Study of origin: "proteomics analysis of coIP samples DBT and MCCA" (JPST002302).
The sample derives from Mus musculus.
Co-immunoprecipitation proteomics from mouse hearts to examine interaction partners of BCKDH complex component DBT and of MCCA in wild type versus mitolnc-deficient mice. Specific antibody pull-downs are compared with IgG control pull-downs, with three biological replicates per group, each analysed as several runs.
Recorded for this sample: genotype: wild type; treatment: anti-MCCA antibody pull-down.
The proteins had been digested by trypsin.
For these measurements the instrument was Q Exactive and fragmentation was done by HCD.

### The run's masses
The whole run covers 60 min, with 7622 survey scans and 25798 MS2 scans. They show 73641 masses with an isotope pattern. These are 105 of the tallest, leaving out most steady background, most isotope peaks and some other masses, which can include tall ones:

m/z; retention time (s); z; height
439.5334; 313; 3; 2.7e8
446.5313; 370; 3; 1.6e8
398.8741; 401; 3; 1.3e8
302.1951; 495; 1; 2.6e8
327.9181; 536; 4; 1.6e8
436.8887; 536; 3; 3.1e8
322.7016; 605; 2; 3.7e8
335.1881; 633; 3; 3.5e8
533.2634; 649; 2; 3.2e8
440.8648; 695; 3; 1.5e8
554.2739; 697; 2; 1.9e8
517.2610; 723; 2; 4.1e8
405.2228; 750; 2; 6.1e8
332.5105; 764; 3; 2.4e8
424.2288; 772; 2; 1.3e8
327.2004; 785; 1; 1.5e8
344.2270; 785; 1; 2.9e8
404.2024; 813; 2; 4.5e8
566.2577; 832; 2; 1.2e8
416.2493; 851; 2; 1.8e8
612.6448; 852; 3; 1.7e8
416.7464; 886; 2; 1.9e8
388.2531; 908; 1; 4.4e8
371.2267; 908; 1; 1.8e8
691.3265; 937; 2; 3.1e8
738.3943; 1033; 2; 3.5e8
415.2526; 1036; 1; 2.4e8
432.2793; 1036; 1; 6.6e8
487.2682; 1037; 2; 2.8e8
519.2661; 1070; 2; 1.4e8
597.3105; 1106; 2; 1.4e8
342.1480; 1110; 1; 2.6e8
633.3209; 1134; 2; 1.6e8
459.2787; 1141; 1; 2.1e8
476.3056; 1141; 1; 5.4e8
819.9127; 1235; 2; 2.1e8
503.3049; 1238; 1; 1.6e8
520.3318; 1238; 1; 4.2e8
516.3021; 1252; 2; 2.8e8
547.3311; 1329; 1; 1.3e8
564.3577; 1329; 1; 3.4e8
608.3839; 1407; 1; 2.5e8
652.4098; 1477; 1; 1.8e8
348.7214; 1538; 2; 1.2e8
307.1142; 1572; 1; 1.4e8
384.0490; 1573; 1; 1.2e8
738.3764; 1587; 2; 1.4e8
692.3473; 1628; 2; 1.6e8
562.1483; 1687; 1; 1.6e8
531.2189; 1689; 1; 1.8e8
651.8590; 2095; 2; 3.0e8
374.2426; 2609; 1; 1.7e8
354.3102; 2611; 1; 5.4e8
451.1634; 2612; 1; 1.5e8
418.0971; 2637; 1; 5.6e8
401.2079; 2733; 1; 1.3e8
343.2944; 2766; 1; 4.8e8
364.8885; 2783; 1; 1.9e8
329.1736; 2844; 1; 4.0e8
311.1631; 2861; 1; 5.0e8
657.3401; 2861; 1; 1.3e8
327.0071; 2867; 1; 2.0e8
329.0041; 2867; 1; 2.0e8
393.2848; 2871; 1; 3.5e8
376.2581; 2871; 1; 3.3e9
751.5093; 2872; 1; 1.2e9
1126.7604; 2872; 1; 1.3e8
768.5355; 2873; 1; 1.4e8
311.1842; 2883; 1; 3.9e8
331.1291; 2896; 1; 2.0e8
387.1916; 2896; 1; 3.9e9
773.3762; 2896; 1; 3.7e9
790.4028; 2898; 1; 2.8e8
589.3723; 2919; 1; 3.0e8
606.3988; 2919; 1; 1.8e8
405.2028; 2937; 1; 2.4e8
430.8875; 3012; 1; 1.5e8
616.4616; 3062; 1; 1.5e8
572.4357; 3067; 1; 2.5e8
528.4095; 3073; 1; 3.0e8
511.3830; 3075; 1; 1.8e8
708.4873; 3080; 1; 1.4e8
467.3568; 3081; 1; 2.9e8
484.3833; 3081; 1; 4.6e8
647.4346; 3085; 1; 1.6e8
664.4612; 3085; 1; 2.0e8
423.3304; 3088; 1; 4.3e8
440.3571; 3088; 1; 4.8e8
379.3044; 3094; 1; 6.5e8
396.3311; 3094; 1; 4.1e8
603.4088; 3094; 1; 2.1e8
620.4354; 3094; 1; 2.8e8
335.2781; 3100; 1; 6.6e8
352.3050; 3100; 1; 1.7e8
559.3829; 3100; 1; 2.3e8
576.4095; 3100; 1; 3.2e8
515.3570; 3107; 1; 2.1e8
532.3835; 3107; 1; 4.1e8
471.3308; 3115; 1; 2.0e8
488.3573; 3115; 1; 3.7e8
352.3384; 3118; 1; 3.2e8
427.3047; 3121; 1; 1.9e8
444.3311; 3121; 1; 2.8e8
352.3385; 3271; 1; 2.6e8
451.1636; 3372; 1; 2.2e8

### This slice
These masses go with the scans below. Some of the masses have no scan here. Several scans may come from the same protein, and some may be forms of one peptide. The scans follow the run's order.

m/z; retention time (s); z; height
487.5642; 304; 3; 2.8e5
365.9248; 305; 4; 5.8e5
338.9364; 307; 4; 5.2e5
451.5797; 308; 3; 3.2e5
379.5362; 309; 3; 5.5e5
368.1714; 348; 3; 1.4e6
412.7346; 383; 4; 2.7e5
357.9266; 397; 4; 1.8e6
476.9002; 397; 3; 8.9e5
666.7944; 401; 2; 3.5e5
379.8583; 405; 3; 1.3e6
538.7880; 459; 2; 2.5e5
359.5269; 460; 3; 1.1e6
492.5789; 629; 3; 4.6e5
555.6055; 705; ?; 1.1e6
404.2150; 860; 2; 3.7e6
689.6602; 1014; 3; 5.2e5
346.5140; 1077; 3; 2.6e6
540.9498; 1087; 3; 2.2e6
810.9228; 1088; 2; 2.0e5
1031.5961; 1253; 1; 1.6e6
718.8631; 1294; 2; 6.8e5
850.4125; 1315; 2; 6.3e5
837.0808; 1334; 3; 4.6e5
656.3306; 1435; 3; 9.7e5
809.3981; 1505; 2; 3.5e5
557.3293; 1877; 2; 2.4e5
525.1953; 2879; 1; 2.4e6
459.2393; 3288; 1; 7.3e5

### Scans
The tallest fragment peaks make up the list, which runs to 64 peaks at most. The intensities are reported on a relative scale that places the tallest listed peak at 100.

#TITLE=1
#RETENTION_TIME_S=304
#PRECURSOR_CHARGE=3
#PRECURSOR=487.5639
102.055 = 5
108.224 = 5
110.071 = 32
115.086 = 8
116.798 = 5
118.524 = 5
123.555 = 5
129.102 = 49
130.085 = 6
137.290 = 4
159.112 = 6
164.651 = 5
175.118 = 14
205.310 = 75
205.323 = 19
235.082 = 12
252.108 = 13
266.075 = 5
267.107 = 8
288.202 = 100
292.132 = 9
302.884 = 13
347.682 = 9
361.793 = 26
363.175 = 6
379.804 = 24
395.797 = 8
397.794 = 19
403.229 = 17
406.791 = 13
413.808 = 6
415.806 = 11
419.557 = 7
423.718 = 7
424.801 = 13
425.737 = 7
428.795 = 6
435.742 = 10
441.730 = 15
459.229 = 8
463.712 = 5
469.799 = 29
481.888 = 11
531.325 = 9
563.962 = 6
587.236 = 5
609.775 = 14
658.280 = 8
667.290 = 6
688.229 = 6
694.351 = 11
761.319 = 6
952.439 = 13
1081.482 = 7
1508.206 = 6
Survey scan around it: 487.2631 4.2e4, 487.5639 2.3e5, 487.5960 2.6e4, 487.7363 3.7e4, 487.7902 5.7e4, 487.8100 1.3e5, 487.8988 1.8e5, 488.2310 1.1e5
Proposed sequence: KNHEEEM(+31.99)KDLR
Probability correct: 0.90
Source protein: Keratin, type I cytoskeletal 10 (KRT10, P13645, Homo sapiens) (or a close relative), a common contaminant
Peak assignments: y1 = 175.118; y2 = 288.202; y3 = 403.229; y4 = 531.325; y5 = 694.351; y5^2+ = 347.682; y7 = 952.439; y8 = 1081.482; y9^2+ = 609.775; b9^2+ = 587.236; y10-NH3^2+ = 658.280; b3-NH3 = 363.175; precursor-NH3^3+ = 481.888; Imm-E = 102.055; Imm-H = 110.071

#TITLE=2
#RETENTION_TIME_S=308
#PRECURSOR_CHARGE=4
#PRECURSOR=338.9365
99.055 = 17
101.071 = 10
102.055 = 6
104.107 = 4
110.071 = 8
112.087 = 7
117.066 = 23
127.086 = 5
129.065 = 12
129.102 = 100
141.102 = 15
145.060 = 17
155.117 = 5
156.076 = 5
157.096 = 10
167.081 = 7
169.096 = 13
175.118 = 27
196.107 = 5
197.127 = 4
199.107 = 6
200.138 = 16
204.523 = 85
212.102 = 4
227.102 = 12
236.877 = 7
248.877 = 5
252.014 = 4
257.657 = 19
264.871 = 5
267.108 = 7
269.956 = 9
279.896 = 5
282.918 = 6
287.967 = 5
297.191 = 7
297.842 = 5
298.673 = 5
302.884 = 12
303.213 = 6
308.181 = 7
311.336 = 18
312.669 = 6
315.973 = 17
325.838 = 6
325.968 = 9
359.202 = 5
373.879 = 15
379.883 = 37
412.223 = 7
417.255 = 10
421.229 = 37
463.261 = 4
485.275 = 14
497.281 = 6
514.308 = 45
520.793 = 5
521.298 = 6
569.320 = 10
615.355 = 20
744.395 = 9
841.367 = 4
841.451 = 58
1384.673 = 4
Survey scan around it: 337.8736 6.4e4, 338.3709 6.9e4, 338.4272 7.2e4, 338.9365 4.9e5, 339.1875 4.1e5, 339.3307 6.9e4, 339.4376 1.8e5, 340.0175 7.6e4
Proposed sequence: AGSPAKPETPNKR
Probability correct: 0.99
Source protein: Unconventional myosin-XVIIIa (Myo18a, A0A4Y5WWJ7)
Peak assignments: y1 = 175.118; y2 = 303.213; y3 = 417.255; y4 = 514.308; y4^2+ = 257.657; y5 = 615.355; y5^2+ = 308.181; y6 = 744.395; y7 = 841.451; y7^2+ = 421.229; y8^2+ = 485.275; y9^2+ = 520.793; y10^2+ = 569.320; y10^3+ = 379.883; b2 = 129.065; y4-NH3 = 497.281; y7-H2O^2+ = 412.223; a2 = 101.071; PAK internal = 297.191; Imm-E = 102.055; Imm-R-NH3 = 112.087; y9^2+ isotope = 521.298

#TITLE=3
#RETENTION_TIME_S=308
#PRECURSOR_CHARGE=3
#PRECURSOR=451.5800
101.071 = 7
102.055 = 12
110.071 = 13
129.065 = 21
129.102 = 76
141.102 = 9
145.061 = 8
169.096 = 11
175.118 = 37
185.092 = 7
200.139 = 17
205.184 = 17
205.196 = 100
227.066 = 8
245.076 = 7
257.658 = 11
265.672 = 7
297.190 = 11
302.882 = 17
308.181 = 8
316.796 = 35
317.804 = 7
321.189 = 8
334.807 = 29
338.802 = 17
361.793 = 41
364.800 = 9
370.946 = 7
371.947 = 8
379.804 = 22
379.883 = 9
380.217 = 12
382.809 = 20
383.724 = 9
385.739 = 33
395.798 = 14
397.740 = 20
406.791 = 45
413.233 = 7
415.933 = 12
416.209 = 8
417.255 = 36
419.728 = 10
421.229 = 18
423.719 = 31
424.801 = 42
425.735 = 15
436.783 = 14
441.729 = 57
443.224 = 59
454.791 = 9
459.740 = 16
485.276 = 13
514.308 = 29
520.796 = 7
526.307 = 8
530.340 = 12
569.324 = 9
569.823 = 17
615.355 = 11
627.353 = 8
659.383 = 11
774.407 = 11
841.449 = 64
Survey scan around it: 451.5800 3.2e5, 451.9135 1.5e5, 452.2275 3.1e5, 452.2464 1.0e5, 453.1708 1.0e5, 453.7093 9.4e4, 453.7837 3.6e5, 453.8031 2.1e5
The same neutral mass as scan 2, in a different charge state and at about the same time. Shared peaks include that scan's y5, y5^2+, y7, y7^2+, y8^2+, y9^2+, y10^2+ and y10^3+.
Proposed sequence: AGSPAKPETPNKR
Probability correct: 0.99
Source protein: Unconventional myosin-XVIIIa (Myo18a, A0A4Y5WWJ7)
Peak assignments: y1 = 175.118; y3 = 417.255; y4 = 514.308; y4^2+ = 257.658; y5 = 615.355; y5^2+ = 308.181; y7 = 841.449; y7^2+ = 421.229; y8^2+ = 485.276; y9^2+ = 520.796; y10^2+ = 569.324; y10^3+ = 379.883; b2 = 129.065; b10-H2O^2+ = 459.740; a2 = 101.071; PAK internal = 297.190; Imm-E = 102.055; y10^3+ isotope = 380.217

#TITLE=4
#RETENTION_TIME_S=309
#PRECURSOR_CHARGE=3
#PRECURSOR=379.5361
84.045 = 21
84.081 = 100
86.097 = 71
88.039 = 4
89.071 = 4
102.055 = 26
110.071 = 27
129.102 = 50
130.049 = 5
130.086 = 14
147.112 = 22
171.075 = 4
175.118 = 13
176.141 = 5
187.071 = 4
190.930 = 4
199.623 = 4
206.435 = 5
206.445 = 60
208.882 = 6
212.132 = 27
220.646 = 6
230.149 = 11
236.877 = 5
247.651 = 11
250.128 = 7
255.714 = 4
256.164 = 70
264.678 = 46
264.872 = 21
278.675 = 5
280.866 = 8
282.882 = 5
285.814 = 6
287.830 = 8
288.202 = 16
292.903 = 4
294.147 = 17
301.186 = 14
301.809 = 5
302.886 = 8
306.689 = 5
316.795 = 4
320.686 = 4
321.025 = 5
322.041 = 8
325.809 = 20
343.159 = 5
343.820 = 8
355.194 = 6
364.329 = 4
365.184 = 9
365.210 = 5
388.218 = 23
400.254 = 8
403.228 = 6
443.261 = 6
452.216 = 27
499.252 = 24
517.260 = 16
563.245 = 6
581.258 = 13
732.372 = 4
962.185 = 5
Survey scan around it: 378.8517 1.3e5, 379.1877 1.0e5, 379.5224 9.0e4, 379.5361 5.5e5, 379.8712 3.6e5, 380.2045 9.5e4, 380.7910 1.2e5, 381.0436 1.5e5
Proposed sequence: KKDALESAM(+15.99)K
Probability correct: 0.99
Source protein: Protein transport protein Sec16A (Sec16a, E9QAT4)
Peak assignments: y1 = 147.112; y2 = 294.147; y3 = 365.184; y4 = 452.216; y5 = 581.258; b2^2+ = 129.102; b4 = 443.261; b5^2+ = 278.675; y1-NH3 = 130.086; y2-CH4SO = 230.149; y3-CH4SO = 301.186; y4-CH4SO = 388.218; y5-CH4SO = 517.260; y5-H2O = 563.245; b3-NH3 = 355.194; Imm-E-H2O = 84.045; Imm-K-NH3 = 84.081; Imm-L/I = 86.097; Imm-D = 88.039; Imm-E = 102.055

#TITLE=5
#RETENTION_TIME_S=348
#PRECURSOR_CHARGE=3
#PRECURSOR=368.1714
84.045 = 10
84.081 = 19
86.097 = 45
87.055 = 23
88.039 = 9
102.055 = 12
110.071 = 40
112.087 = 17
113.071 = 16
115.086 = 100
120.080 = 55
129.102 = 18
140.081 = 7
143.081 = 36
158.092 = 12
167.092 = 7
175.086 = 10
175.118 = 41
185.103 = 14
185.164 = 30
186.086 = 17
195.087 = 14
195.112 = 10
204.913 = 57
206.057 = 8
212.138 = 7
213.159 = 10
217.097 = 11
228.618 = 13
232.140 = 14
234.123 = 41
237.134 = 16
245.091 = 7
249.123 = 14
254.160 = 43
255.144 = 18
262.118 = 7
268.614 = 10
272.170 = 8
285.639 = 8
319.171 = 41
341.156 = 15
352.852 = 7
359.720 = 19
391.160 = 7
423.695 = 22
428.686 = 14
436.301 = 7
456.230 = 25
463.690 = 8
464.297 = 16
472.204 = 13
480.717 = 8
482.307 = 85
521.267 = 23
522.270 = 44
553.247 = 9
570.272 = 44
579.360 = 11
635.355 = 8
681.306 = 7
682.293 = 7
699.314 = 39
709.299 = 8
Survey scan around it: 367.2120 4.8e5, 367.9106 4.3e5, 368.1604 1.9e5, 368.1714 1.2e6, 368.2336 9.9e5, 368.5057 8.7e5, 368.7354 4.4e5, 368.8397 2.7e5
Proposed sequence: AANFENHSGR
Probability correct: 0.99
Source protein: Vinculin (Vcl, Q64727)
Peak assignments: y1 = 175.118; y2 = 232.140; y3 = 319.171; y4 = 456.230; y4^2+ = 228.618; y5 = 570.272; y5^2+ = 285.639; y6 = 699.314; y7^2+ = 423.695; y8^2+ = 480.717; b2 = 143.081; y1-NH3 = 158.092; y5-NH3 = 553.247; y6-H2O = 681.306; y6-NH3 = 682.293; y6-H2O^2+ = 341.156; y8-NH3^2+ = 472.204; a2 = 115.086; AN internal = 186.086; NF-CO internal = 234.123; NF internal = 262.118; NFE internal = 391.160; Imm-E-H2O = 84.045; Imm-N = 87.055; Imm-E = 102.055; Imm-H = 110.071; Imm-R-NH3 = 112.087; Imm-F = 120.080

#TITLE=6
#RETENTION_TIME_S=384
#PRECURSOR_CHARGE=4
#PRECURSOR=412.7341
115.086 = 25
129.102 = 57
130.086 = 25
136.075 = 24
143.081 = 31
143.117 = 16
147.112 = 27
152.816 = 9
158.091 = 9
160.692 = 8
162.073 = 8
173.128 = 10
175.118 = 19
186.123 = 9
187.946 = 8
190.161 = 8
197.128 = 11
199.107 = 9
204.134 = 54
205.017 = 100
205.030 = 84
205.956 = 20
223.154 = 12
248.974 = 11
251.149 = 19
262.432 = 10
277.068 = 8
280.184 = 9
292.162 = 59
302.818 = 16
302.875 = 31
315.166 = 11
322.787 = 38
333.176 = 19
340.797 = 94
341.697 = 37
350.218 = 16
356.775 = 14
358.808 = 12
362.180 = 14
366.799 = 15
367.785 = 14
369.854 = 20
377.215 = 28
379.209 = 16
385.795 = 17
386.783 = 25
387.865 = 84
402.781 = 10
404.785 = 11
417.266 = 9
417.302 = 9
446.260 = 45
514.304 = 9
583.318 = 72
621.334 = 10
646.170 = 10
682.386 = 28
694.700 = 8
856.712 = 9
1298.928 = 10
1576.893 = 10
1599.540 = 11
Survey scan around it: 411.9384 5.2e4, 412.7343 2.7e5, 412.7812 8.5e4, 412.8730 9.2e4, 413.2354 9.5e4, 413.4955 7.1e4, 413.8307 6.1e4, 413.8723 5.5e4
Proposed sequence: VANSRPAKAAVHLEGK
Probability correct: 0.90
Source protein: Vinculin (Vcl, Q64727)
Peak assignments: y1 = 147.112; y2 = 204.134; y3 = 333.176; y4 = 446.260; y5 = 583.318; y5^2+ = 292.162; y6 = 682.386; y6^2+ = 341.697; y7^2+ = 377.215; y1-H2O = 129.102; y1-NH3 = 130.086; y2-H2O = 186.123; y3-H2O = 315.166; a2 = 143.117; VHL internal = 350.218; AAVH internal = 379.209

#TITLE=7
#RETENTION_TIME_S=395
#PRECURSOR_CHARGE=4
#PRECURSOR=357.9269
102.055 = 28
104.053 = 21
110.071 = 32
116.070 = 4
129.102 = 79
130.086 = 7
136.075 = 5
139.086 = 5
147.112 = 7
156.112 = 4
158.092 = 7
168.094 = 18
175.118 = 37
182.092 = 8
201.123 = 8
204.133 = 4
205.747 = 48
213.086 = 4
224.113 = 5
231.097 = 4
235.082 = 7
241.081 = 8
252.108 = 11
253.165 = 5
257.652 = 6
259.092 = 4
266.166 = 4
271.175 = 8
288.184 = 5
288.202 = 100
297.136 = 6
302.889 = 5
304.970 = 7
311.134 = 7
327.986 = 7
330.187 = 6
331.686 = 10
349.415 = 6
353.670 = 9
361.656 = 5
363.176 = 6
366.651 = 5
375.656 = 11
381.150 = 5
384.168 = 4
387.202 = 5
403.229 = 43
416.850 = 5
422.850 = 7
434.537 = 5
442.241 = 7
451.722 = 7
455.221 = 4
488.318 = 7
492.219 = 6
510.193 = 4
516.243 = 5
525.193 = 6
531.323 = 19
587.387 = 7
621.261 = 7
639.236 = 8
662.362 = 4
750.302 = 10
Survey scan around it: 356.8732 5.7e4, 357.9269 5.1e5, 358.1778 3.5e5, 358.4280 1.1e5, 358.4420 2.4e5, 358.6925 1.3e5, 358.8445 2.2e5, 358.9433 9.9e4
Compared with scan 1, this peptide measures about 31.99 Da lighter. Shared peaks include that scan's y1, y2, y3 and y4. Moved by the same mass, divided by the ion's charge: that scan's y5 to 662.362, y5^2+ to 331.686.
Proposed sequence: KNHEEEMKDLR
Probability correct: 0.99
Source protein: Keratin, type I cytoskeletal 10 (KRT10, P13645, Homo sapiens) (or a close relative), a common contaminant
Peak assignments: y1 = 175.118; y2 = 288.202; y3 = 403.229; y4 = 531.323; y4^2+ = 266.166; y5 = 662.362; y5^2+ = 331.686; b6^2+ = 384.168; y1-NH3 = 158.092; y2-NH3 = 271.175; y4-NH3^2+ = 257.652; y6-H2O^2+ = 387.202; y7-H2O^2+ = 451.722; y8-H2O^2+ = 516.243; b3-NH3 = 363.176; b3-NH3^2+ = 182.092; b4-NH3 = 492.219; b5-NH3 = 621.261; b5-NH3^2+ = 311.134; b6-NH3 = 750.302; b6-NH3^2+ = 375.656; precursor-NH3^4+ = 353.670; NH-CO internal = 224.113; EE-CO internal = 231.097; EE-H2O internal = 241.081; NH internal = 252.108; EE internal = 259.092; NHE internal = 381.150; NHEE internal = 510.193; HEEE internal = 525.193; Imm-E = 102.055; Imm-M = 104.053; Imm-H = 110.071

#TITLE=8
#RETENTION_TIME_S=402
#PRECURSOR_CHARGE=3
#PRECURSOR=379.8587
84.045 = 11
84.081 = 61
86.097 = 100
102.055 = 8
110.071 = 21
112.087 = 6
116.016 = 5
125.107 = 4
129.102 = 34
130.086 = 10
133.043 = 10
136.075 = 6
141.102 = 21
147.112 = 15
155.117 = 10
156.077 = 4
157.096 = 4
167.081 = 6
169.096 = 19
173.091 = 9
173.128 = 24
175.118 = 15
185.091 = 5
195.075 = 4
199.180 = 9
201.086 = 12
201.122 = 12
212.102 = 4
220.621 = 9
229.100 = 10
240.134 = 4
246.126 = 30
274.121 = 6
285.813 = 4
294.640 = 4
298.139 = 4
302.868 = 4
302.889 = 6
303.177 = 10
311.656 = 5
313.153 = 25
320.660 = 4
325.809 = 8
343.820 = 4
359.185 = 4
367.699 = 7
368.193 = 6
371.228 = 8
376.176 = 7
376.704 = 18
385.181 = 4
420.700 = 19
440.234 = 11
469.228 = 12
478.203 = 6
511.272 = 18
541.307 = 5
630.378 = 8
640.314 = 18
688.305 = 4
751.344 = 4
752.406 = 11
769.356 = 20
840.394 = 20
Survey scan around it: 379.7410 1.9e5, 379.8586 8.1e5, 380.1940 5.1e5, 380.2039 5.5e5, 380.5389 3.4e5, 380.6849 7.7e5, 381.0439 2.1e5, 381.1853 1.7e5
Proposed sequence: LSPAEEAHQR
Probability correct: 0.99
Source protein: Unconventional myosin-XVIIIa (Myo18a, A0A4Y5WWJ7)
Peak assignments: y1 = 175.118; y2 = 303.177; y3 = 440.234; y3^2+ = 220.621; y4 = 511.272; y5 = 640.314; y5^2+ = 320.660; y6 = 769.356; y6^2+ = 385.181; y7 = 840.394; y7^2+ = 420.700; y8^2+ = 469.228; y8^3+ = 313.153; b2 = 201.122; y5-H2O^2+ = 311.656; y6-H2O = 751.344; y6-H2O^2+ = 376.176; a2 = 173.128; PA-CO internal = 141.102; SP-CO internal = 157.096; SP-H2O internal = 167.081; PA internal = 169.096; AE-CO internal = 173.091; SP internal = 185.091; AE internal = 201.086; PAE internal = 298.139; Imm-E-H2O = 84.045; Imm-L/I = 86.097; Imm-E = 102.055; Imm-H = 110.071; Imm-R-NH3 = 112.087

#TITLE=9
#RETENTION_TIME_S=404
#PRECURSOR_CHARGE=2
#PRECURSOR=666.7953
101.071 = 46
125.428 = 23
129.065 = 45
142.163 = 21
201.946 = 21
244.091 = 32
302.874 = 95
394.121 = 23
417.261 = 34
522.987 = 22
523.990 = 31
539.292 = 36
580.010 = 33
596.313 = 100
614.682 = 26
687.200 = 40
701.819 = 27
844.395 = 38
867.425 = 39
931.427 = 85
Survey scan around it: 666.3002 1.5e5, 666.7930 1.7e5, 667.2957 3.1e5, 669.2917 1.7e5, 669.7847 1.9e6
Proposed sequence: GADGTSTM(+15.99)GPP(+15.99)GPR
Probability correct: 0.35
Also possible: another sequence or form (0.65)
Source protein: Collagen alpha-1(XV) chain (Col15a1, O35206), if the peptide is right
Peak assignments: y5 = 539.292; y6 = 596.313; y8 = 844.395; y9 = 931.427; b2 = 129.065; b3 = 244.091; y9-CH4SO = 867.425; a2 = 101.071

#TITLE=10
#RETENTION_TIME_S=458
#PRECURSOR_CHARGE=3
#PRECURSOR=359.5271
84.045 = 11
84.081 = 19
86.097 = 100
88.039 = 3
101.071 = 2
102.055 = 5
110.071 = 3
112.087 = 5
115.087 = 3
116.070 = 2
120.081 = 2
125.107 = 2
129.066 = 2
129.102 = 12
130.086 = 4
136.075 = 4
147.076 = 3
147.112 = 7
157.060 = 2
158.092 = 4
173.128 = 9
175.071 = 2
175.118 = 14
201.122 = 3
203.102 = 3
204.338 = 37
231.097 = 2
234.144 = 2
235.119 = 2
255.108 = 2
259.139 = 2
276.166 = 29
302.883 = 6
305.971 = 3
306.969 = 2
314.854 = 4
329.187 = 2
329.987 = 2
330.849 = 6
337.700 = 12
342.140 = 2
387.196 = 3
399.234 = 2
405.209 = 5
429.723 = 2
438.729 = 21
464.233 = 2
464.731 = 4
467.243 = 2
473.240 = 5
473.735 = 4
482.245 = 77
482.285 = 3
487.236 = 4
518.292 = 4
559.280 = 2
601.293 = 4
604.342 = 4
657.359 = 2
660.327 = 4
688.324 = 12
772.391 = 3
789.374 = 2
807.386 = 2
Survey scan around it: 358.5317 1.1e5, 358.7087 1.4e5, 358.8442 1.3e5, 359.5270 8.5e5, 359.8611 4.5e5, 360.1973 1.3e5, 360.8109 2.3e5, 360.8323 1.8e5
Proposed sequence: LSSDRLETR
Probability correct: 0.99
Source protein: Unconventional myosin-XVIIIa (Myo18a, A0A4Y5WWJ7)
Peak assignments: y1 = 175.118; y2 = 276.166; y3 = 405.209; y4 = 518.292; y5^2+ = 337.700; y7^2+ = 438.729; y8^2+ = 482.245; b2 = 201.122; b5 = 559.280; y1-NH3 = 158.092; y2-NH3 = 259.139; y3-H2O = 387.196; y5-NH3 = 657.359; y5-NH3^2+ = 329.187; y6-NH3 = 772.391; y7-H2O^2+ = 429.723; y8-H2O^2+ = 473.240; y8-NH3^2+ = 473.735; a2 = 173.128; SS-CO internal = 147.076; SS-H2O internal = 157.060; SS internal = 175.071; ET-CO internal = 203.102; ET internal = 231.097; RLE internal = 399.234; Imm-E-H2O = 84.045; Imm-L/I = 86.097; Imm-D = 88.039; Imm-E = 102.055; Imm-R-NH3 = 112.087

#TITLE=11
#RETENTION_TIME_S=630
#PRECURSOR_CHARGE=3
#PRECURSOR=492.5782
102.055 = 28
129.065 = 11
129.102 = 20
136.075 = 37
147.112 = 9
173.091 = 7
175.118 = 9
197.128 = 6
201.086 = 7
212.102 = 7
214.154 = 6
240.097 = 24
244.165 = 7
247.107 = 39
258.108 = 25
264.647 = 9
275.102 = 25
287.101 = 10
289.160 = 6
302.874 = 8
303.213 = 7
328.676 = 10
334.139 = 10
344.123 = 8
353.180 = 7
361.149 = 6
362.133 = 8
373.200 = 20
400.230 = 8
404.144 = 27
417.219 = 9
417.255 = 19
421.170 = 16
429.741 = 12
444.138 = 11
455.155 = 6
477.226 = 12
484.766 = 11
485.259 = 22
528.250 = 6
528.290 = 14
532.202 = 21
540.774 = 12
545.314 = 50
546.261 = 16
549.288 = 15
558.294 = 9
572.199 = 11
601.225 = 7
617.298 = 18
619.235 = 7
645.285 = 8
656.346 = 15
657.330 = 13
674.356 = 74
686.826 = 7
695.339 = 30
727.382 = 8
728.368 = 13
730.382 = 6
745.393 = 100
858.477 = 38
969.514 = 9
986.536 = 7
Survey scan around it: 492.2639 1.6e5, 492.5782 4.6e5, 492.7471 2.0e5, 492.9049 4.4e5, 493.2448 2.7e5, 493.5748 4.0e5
Proposed sequence: S(-18.01)QYEQLAEQNRK
Probability correct: 0.50
Also possible: SQYE(-18.01)QLAEQNRK (0.35); another sequence or form (0.15)
Source protein: Keratin, type I cytoskeletal 10 (KRT10, P13645, Homo sapiens) (or a close relative), a common contaminant
Peak assignments under the best match: y1 = 147.112; y2 = 303.213; y3 = 417.255; y4 = 545.314; y5 = 674.356; y6 = 745.393; y6^2+ = 373.200; y7 = 858.477; y7^2+ = 429.741; y8 = 986.536; y9^2+ = 558.294; b3 = 361.149; y1-H2O = 129.102; y3-NH3 = 400.230; y4-NH3 = 528.290; y4-NH3^2+ = 264.647; y5-H2O = 656.346; y5-NH3 = 657.330; y5-H2O^2+ = 328.676; y6-H2O = 727.382; y6-NH3 = 728.368; y8-NH3 = 969.514; y8-H2O^2+ = 484.766; y8-NH3^2+ = 485.259; y9-H2O^2+ = 549.288; y11-NH3^2+ = 695.339; b3-NH3 = 344.123; b5-NH3 = 601.225; AE-CO internal = 173.091; AE internal = 201.086; EQ-H2O internal = 240.097; EQ internal = 258.108; QYE internal = 421.170; EQNR internal = 528.250; Imm-E = 102.055; Imm-Y = 136.075

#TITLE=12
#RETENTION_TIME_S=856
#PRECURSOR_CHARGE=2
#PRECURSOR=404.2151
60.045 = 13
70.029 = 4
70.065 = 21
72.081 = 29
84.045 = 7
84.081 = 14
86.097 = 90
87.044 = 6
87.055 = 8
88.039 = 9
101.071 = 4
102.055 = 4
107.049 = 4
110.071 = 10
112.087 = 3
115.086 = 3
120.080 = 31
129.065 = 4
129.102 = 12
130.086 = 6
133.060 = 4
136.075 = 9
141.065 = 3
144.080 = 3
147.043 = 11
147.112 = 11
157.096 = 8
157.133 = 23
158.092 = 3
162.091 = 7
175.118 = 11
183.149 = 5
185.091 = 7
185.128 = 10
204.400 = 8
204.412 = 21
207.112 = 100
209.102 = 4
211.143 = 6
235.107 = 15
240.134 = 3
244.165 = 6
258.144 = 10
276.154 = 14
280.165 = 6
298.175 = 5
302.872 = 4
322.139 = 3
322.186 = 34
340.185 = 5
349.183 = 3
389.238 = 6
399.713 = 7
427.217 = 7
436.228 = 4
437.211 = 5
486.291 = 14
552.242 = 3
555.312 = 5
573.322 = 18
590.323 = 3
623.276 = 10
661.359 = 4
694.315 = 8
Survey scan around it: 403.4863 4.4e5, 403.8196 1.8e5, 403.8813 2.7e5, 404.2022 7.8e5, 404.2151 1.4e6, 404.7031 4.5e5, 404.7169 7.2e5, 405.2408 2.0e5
Proposed sequence: SFSPLEK
Probability correct: 0.99
Source protein: Sarcalumenin (Srl, Q7TQ48)
Peak assignments: y1 = 147.112; y2 = 276.154; y3 = 389.238; y4 = 486.291; y5 = 573.322; b2 = 235.107; b3 = 322.139; y1-H2O = 129.102; y1-NH3 = 130.086; y2-H2O = 258.144; y5-H2O = 555.312; a1 = 60.045; a2 = 207.112; SP-CO internal = 157.096; PL-CO internal = 183.149; SP internal = 185.091; PL internal = 211.143; SPL-H2O internal = 280.165; SPL internal = 298.175; PLE internal = 340.185; SPLE internal = 427.217; Imm-P = 70.065; Imm-E-H2O = 84.045; Imm-K-NH3 = 84.081; Imm-L/I = 86.097; Imm-E = 102.055; Imm-F = 120.080
Probably co-isolated: LAADDFR (2+), giving y1 = 175.118; b2 = 185.128; y2 = 322.186; y3 = 437.211; y4 = 552.242; y5 = 623.276; y6 = 694.315

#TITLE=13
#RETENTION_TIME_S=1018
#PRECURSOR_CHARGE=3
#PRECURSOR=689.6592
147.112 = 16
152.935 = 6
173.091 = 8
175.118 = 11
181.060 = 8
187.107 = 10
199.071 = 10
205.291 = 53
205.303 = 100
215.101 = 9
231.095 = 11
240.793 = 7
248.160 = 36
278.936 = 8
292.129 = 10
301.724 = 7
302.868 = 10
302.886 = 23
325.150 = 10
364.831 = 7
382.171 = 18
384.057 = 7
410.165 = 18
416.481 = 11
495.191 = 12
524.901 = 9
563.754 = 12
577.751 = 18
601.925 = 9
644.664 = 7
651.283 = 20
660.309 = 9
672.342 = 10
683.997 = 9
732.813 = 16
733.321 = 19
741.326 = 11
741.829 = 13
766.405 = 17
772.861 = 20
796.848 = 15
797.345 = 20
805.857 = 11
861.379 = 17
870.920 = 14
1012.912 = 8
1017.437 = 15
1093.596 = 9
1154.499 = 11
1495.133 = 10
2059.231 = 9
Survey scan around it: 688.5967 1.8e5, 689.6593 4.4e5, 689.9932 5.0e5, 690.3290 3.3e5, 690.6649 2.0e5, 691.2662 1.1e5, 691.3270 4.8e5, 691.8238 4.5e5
Proposed sequence: (-17.03)-QSGPGLHNQDHFYQQVTK
Probability correct: 0.99
Source protein: Protein transport protein Sec16A (Sec16a, E9QAT4)
Peak assignments: y1 = 147.112; y2 = 248.160; y6 = 766.405; y12^2+ = 772.861; b2 = 199.071; b5 = 410.165; b7 = 660.309; b10 = 1017.437; b11 = 1154.499; b11^2+ = 577.751; b12^2+ = 651.283; b13^2+ = 732.813; b14^2+ = 796.848; b2-H2O = 181.060; a5 = 382.171; HNQD internal = 495.191; b14^2+ isotope = 797.345

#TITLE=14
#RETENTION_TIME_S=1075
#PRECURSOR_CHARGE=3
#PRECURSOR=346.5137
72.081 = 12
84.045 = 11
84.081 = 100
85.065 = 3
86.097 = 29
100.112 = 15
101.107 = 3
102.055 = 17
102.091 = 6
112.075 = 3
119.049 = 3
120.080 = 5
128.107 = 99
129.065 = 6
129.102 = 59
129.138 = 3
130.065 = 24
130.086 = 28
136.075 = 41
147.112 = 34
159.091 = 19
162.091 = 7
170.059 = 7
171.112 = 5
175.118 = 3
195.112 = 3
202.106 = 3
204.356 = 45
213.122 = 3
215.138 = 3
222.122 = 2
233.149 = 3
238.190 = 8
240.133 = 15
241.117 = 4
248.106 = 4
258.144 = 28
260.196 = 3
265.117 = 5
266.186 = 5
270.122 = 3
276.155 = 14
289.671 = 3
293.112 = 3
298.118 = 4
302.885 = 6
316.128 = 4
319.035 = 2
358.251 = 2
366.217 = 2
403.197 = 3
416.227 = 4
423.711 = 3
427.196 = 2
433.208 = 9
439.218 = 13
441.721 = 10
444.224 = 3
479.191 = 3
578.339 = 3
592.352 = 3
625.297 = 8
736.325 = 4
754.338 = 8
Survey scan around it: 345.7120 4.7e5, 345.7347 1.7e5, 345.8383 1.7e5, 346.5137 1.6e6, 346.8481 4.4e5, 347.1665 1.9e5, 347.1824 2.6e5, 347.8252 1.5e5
Proposed sequence: (+42.01)-IKEWYEK
Probability correct: 0.90
Source protein: Keratin, type I cytoskeletal 10 (KRT10, P13645, Homo sapiens) (or a close relative), a common contaminant
Peak assignments: y1 = 147.112; y2 = 276.155; y3 = 439.218; y4 = 625.297; y5 = 754.338; y6^2+ = 441.721; y1-H2O = 129.102; y1-NH3 = 130.086; y2-H2O = 258.144; y5-H2O = 736.325; y6-NH3^2+ = 433.208; b2-H2O = 266.186; a1 = 128.107; YE-CO internal = 265.117; YE internal = 293.112; EW-H2O internal = 298.118; EW internal = 316.128; KEW internal = 444.224; EWY internal = 479.191; Imm-E-H2O = 84.045; Imm-K-NH3 = 84.081; Imm-L/I = 86.097; Imm-K = 101.107; Imm-E = 102.055; Imm-Y = 136.075; Imm-W = 159.091

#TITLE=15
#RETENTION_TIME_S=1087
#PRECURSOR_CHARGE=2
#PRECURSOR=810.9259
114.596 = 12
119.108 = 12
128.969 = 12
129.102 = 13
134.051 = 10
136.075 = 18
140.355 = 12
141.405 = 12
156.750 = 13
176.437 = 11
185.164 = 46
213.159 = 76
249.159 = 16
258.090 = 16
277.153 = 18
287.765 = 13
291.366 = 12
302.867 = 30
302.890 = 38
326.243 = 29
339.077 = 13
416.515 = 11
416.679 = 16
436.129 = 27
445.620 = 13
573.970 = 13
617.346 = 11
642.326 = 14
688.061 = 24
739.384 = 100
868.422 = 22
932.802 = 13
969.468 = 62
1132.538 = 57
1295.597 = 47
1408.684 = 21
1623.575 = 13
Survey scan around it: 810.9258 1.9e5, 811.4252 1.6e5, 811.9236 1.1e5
Proposed sequence: VILYYTEPGSHVSR
Probability correct: 0.90
Source protein: Collagen alpha-1(XV) chain (Col15a1, O35206)
Peak assignments: y6 = 642.326; y7 = 739.384; y8 = 868.422; y9 = 969.468; y10 = 1132.538; y11 = 1295.597; y12 = 1408.684; b2 = 213.159; b3 = 326.243; a2 = 185.164; LY-CO internal = 249.159; LY internal = 277.153; Imm-Y = 136.075

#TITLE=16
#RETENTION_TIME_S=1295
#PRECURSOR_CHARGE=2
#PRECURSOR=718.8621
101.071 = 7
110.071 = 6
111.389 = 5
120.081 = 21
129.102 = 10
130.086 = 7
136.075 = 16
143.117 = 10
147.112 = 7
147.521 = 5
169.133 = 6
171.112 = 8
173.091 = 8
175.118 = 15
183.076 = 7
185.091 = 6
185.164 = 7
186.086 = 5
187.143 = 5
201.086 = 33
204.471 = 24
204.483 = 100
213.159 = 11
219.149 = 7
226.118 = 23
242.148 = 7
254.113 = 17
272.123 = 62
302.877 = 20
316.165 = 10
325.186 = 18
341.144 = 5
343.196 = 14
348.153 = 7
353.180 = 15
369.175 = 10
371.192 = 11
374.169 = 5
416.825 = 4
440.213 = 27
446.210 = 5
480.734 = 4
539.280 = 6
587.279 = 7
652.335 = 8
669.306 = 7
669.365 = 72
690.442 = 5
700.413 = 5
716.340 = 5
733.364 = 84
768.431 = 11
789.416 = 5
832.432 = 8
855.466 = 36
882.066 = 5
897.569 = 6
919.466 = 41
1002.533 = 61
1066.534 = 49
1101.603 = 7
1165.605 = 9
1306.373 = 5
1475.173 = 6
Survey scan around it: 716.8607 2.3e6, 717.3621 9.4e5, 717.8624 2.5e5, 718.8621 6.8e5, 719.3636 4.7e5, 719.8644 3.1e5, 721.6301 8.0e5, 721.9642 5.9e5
Proposed sequence: EAAVFSVPVM(+15.99)TNR
Probability correct: 0.99
Source protein: Collagen alpha-1(XV) chain (Col15a1, O35206)
Peak assignments: y1 = 175.118; y6 = 733.364; y7 = 832.432; y8 = 919.466; y9 = 1066.534; y10 = 1165.605; b2 = 201.086; b3 = 272.123; b4 = 371.192; y6-CH4SO = 669.365; y6-NH3 = 716.340; y7-CH4SO = 768.431; y8-CH4SO = 855.466; y9-CH4SO = 1002.533; y10-CH4SO = 1101.603; b2-H2O = 183.076; b3-H2O = 254.113; b4-H2O = 353.180; b6-H2O = 587.279; a2 = 173.091; a4 = 343.196; AAV internal = 242.148; Imm-F = 120.081

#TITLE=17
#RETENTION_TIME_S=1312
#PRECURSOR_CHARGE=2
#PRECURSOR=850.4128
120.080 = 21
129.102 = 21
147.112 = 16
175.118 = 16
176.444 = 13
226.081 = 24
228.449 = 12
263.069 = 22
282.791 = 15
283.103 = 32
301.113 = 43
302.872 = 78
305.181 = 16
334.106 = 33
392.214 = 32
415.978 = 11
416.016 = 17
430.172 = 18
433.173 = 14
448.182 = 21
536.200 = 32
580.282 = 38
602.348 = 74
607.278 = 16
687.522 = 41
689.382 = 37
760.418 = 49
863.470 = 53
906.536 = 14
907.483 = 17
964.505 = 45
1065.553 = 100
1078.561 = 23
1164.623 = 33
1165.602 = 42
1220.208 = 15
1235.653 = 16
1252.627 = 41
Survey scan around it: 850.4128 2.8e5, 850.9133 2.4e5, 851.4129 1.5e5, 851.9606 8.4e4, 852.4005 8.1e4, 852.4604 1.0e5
Proposed sequence: TTDM(+15.99)AVTGFASPLSTGK
Probability correct: 0.99
Source protein: Collagen alpha-1(XV) chain (Col15a1, O35206)
Peak assignments: y1 = 147.112; y3 = 305.181; y4 = 392.214; y6 = 602.348; y7 = 689.382; y8 = 760.418; y9 = 907.483; y10 = 964.505; y11 = 1065.553; y12 = 1164.623; y13 = 1235.653; b5 = 536.200; y1-H2O = 129.102; DM(+15.99) internal = 263.069; DM(+15.99)A internal = 334.106; DM(+15.99)AV internal = 433.173; Imm-F = 120.080

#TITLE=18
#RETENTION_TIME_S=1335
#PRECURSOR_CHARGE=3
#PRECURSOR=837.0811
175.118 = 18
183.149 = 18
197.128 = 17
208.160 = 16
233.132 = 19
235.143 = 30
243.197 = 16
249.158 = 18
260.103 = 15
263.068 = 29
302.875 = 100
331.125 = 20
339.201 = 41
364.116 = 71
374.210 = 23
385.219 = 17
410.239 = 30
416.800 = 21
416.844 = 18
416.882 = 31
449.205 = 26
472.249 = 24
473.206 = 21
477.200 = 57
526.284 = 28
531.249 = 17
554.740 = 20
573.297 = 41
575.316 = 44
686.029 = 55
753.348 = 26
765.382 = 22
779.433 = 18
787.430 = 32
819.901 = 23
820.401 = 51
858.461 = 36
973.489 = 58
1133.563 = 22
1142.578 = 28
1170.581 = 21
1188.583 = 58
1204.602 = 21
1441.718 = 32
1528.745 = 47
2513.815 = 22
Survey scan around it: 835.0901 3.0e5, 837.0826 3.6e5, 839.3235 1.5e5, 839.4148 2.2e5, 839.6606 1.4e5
Proposed sequence: SEM(+15.99)LLYVQSGPVSQDATLTSHTK isolated at M+1
Probability correct: 0.99
Source protein: Supervillin (Svil, Q8K4L3)
Peak assignments: y3 = 385.219; y4 = 472.249; y5 = 573.297; y7 = 787.430; y8 = 858.461; y9 = 973.489; y11 = 1188.583; y14 = 1441.718; y15 = 1528.745; b3 = 364.116; b4 = 477.200; b6 = 753.348; y11-H2O = 1170.581; y16-H2O^2+ = 819.901; y16-NH3^2+ = 820.401; b5-CH4SO = 526.284; a4 = 449.205; PV internal = 197.128; SQD internal = 331.125; M(+15.99)LL internal = 374.210

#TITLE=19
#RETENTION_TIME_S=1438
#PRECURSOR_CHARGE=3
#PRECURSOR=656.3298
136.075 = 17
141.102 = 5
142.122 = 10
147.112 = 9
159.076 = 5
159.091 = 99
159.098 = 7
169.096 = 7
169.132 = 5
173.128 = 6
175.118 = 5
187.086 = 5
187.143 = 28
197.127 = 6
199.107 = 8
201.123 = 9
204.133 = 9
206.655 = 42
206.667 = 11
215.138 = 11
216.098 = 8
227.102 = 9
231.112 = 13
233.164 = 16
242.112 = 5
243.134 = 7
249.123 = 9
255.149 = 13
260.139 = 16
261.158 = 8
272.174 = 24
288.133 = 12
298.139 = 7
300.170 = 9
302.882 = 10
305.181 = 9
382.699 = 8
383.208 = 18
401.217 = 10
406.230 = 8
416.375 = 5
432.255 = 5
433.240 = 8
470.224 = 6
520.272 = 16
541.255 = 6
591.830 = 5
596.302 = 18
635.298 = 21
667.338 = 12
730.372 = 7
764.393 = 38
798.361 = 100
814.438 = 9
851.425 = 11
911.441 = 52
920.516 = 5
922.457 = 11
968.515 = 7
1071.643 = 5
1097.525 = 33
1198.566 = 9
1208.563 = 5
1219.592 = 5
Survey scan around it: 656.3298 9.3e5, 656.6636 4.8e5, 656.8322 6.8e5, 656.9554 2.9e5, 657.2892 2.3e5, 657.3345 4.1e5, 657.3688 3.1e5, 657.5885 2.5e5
Proposed sequence: IFTASLDPEAASPAYSQAK
Probability correct: 0.99
Source protein: Unconventional myosin-XVIIIa (Myo18a, A0A4Y5WWJ7)
Peak assignments: y1 = 147.112; y5 = 596.302; y6 = 667.338; y7 = 764.393; y7^2+ = 382.699; y8 = 851.425; y9 = 922.457; y12 = 1219.592; b2 = 261.158; b4 = 433.240; b5 = 520.272; y2-NH3 = 201.123; b7-H2O = 730.372; a2 = 233.164; PEA internal = 298.139; Imm-Y = 136.075

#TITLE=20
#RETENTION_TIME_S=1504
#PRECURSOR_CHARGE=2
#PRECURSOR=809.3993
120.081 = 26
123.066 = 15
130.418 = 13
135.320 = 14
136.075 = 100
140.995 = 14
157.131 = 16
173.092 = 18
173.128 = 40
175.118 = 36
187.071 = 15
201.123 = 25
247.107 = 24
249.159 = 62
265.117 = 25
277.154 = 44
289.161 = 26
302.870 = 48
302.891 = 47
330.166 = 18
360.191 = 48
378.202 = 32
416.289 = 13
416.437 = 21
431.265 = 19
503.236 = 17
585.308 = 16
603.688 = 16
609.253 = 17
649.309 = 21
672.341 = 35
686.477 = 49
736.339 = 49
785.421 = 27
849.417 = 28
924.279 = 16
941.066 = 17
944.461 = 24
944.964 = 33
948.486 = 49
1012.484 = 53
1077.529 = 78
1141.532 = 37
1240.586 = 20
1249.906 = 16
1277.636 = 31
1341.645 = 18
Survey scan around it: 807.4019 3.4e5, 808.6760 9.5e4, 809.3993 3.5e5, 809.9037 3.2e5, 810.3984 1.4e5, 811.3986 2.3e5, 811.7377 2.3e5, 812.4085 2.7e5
Proposed sequence: unknown

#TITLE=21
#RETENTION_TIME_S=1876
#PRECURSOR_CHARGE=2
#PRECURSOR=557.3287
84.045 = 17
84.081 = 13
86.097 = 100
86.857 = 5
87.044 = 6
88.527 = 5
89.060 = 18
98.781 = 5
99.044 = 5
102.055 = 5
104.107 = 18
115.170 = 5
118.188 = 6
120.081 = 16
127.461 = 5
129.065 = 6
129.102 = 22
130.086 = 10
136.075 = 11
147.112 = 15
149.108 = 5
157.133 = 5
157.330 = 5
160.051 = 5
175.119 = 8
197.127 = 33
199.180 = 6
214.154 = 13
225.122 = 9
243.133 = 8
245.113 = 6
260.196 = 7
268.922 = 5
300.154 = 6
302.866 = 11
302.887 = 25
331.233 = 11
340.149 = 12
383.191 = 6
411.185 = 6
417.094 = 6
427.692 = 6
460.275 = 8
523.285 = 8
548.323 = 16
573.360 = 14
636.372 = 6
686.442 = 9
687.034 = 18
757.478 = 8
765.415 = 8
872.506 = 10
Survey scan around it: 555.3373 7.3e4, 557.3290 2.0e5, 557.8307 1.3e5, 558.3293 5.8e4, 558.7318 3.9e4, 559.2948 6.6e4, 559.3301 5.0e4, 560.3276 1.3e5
Proposed sequence: QLDALLEALK
Probability correct: 0.99
Source protein: Laminin subunit beta-2 (Lamb2, Q61292)
Peak assignments: y1 = 147.112; y2 = 260.196; y3 = 331.233; y4 = 460.275; y5 = 573.360; y6 = 686.442; y7 = 757.478; y8 = 872.506; y1-H2O = 129.102; y1-NH3 = 130.086; b2-NH3 = 225.122; b3-NH3 = 340.149; b4-NH3 = 411.185; b5-H2O = 523.285; b6-H2O = 636.372; b7-H2O = 765.415; a2 = 214.154; precursor-H2O^2+ = 548.323; LE internal = 243.133; LDA internal = 300.154; Imm-E-H2O = 84.045; Imm-K-NH3 = 84.081; Imm-L/I = 86.097; Imm-E = 102.055

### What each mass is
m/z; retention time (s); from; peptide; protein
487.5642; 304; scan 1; KNHEEEM(+31.99)KDLR; KRT10 of Homo sapiens (or a close relative), a contaminant
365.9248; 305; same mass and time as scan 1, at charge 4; KNHEEEM(+31.99)KDLR; KRT10 of Homo sapiens (or a close relative), a contaminant
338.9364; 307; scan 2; AGSPAKPETPNKR; Myo18a
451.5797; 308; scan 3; AGSPAKPETPNKR; Myo18a
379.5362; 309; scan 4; KKDALESAM(+15.99)K; Sec16a
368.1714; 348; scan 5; AANFENHSGR; Vcl
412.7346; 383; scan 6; VANSRPAKAAVHLEGK; Vcl
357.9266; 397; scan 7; KNHEEEMKDLR; KRT10 of Homo sapiens (or a close relative), a contaminant
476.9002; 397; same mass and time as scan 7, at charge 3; KNHEEEMKDLR; KRT10 of Homo sapiens (or a close relative), a contaminant
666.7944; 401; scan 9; GADGTSTM(+15.99)GPP(+15.99)GPR (only a guess); Col15a1, if the peptide is right
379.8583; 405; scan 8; LSPAEEAHQR; Myo18a
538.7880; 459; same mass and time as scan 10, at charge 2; LSSDRLETR; Myo18a
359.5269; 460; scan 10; LSSDRLETR; Myo18a
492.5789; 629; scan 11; S(-18.01)QYEQLAEQNRK (site uncertain); KRT10 of Homo sapiens (or a close relative), a contaminant
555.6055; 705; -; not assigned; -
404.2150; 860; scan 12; SFSPLEK; Srl
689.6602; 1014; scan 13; (-17.03)-QSGPGLHNQDHFYQQVTK; Sec16a
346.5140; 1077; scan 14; (+42.01)-IKEWYEK; KRT10 of Homo sapiens (or a close relative), a contaminant
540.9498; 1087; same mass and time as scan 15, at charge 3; VILYYTEPGSHVSR; Col15a1
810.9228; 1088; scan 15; VILYYTEPGSHVSR; Col15a1
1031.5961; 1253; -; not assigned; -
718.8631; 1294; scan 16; EAAVFSVPVM(+15.99)TNR; Col15a1
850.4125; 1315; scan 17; TTDM(+15.99)AVTGFASPLSTGK; Col15a1
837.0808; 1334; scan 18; SEM(+15.99)LLYVQSGPVSQDATLTSHTK isolated at M+1; Svil
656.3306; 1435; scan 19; IFTASLDPEAASPAYSQAK; Myo18a
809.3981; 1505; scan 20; not assigned; -
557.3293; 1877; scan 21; QLDALLEALK; Lamb2
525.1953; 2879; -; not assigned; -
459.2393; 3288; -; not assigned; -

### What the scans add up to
- Scans 1, 7, 11 and 14: 3 peptides of Keratin, type I cytoskeletal 10 (KRT10, P13645, Homo sapiens), a common contaminant. These scans cover residues 178-184, 285-295 and 323-334 of its 584 residues.
- Scans 2, 3, 8, 10 and 19: 4 peptides of Unconventional myosin-XVIIIa (Myo18a, A0A4Y5WWJ7). These scans cover residues 221-233, 279-288, 292-310 and 1249-1257 of its 2409 residues.
- Scans 4 and 13: 2 peptides of Protein transport protein Sec16A (Sec16a, E9QAT4). These scans cover residues 1047-1064 and 1645-1654 of its 2357 residues.
- Scans 5 and 6: 2 peptides of Vinculin (Vcl, Q64727). These scans cover residues 481-496 and 630-639 of its 1066 residues.
- Scans 15, 16 and 17: 3 peptides of Collagen alpha-1(XV) chain (Col15a1, O35206). These scans cover residues 134-160 and 1323-1339 of its 1367 residues. Scan 9 may belong here too.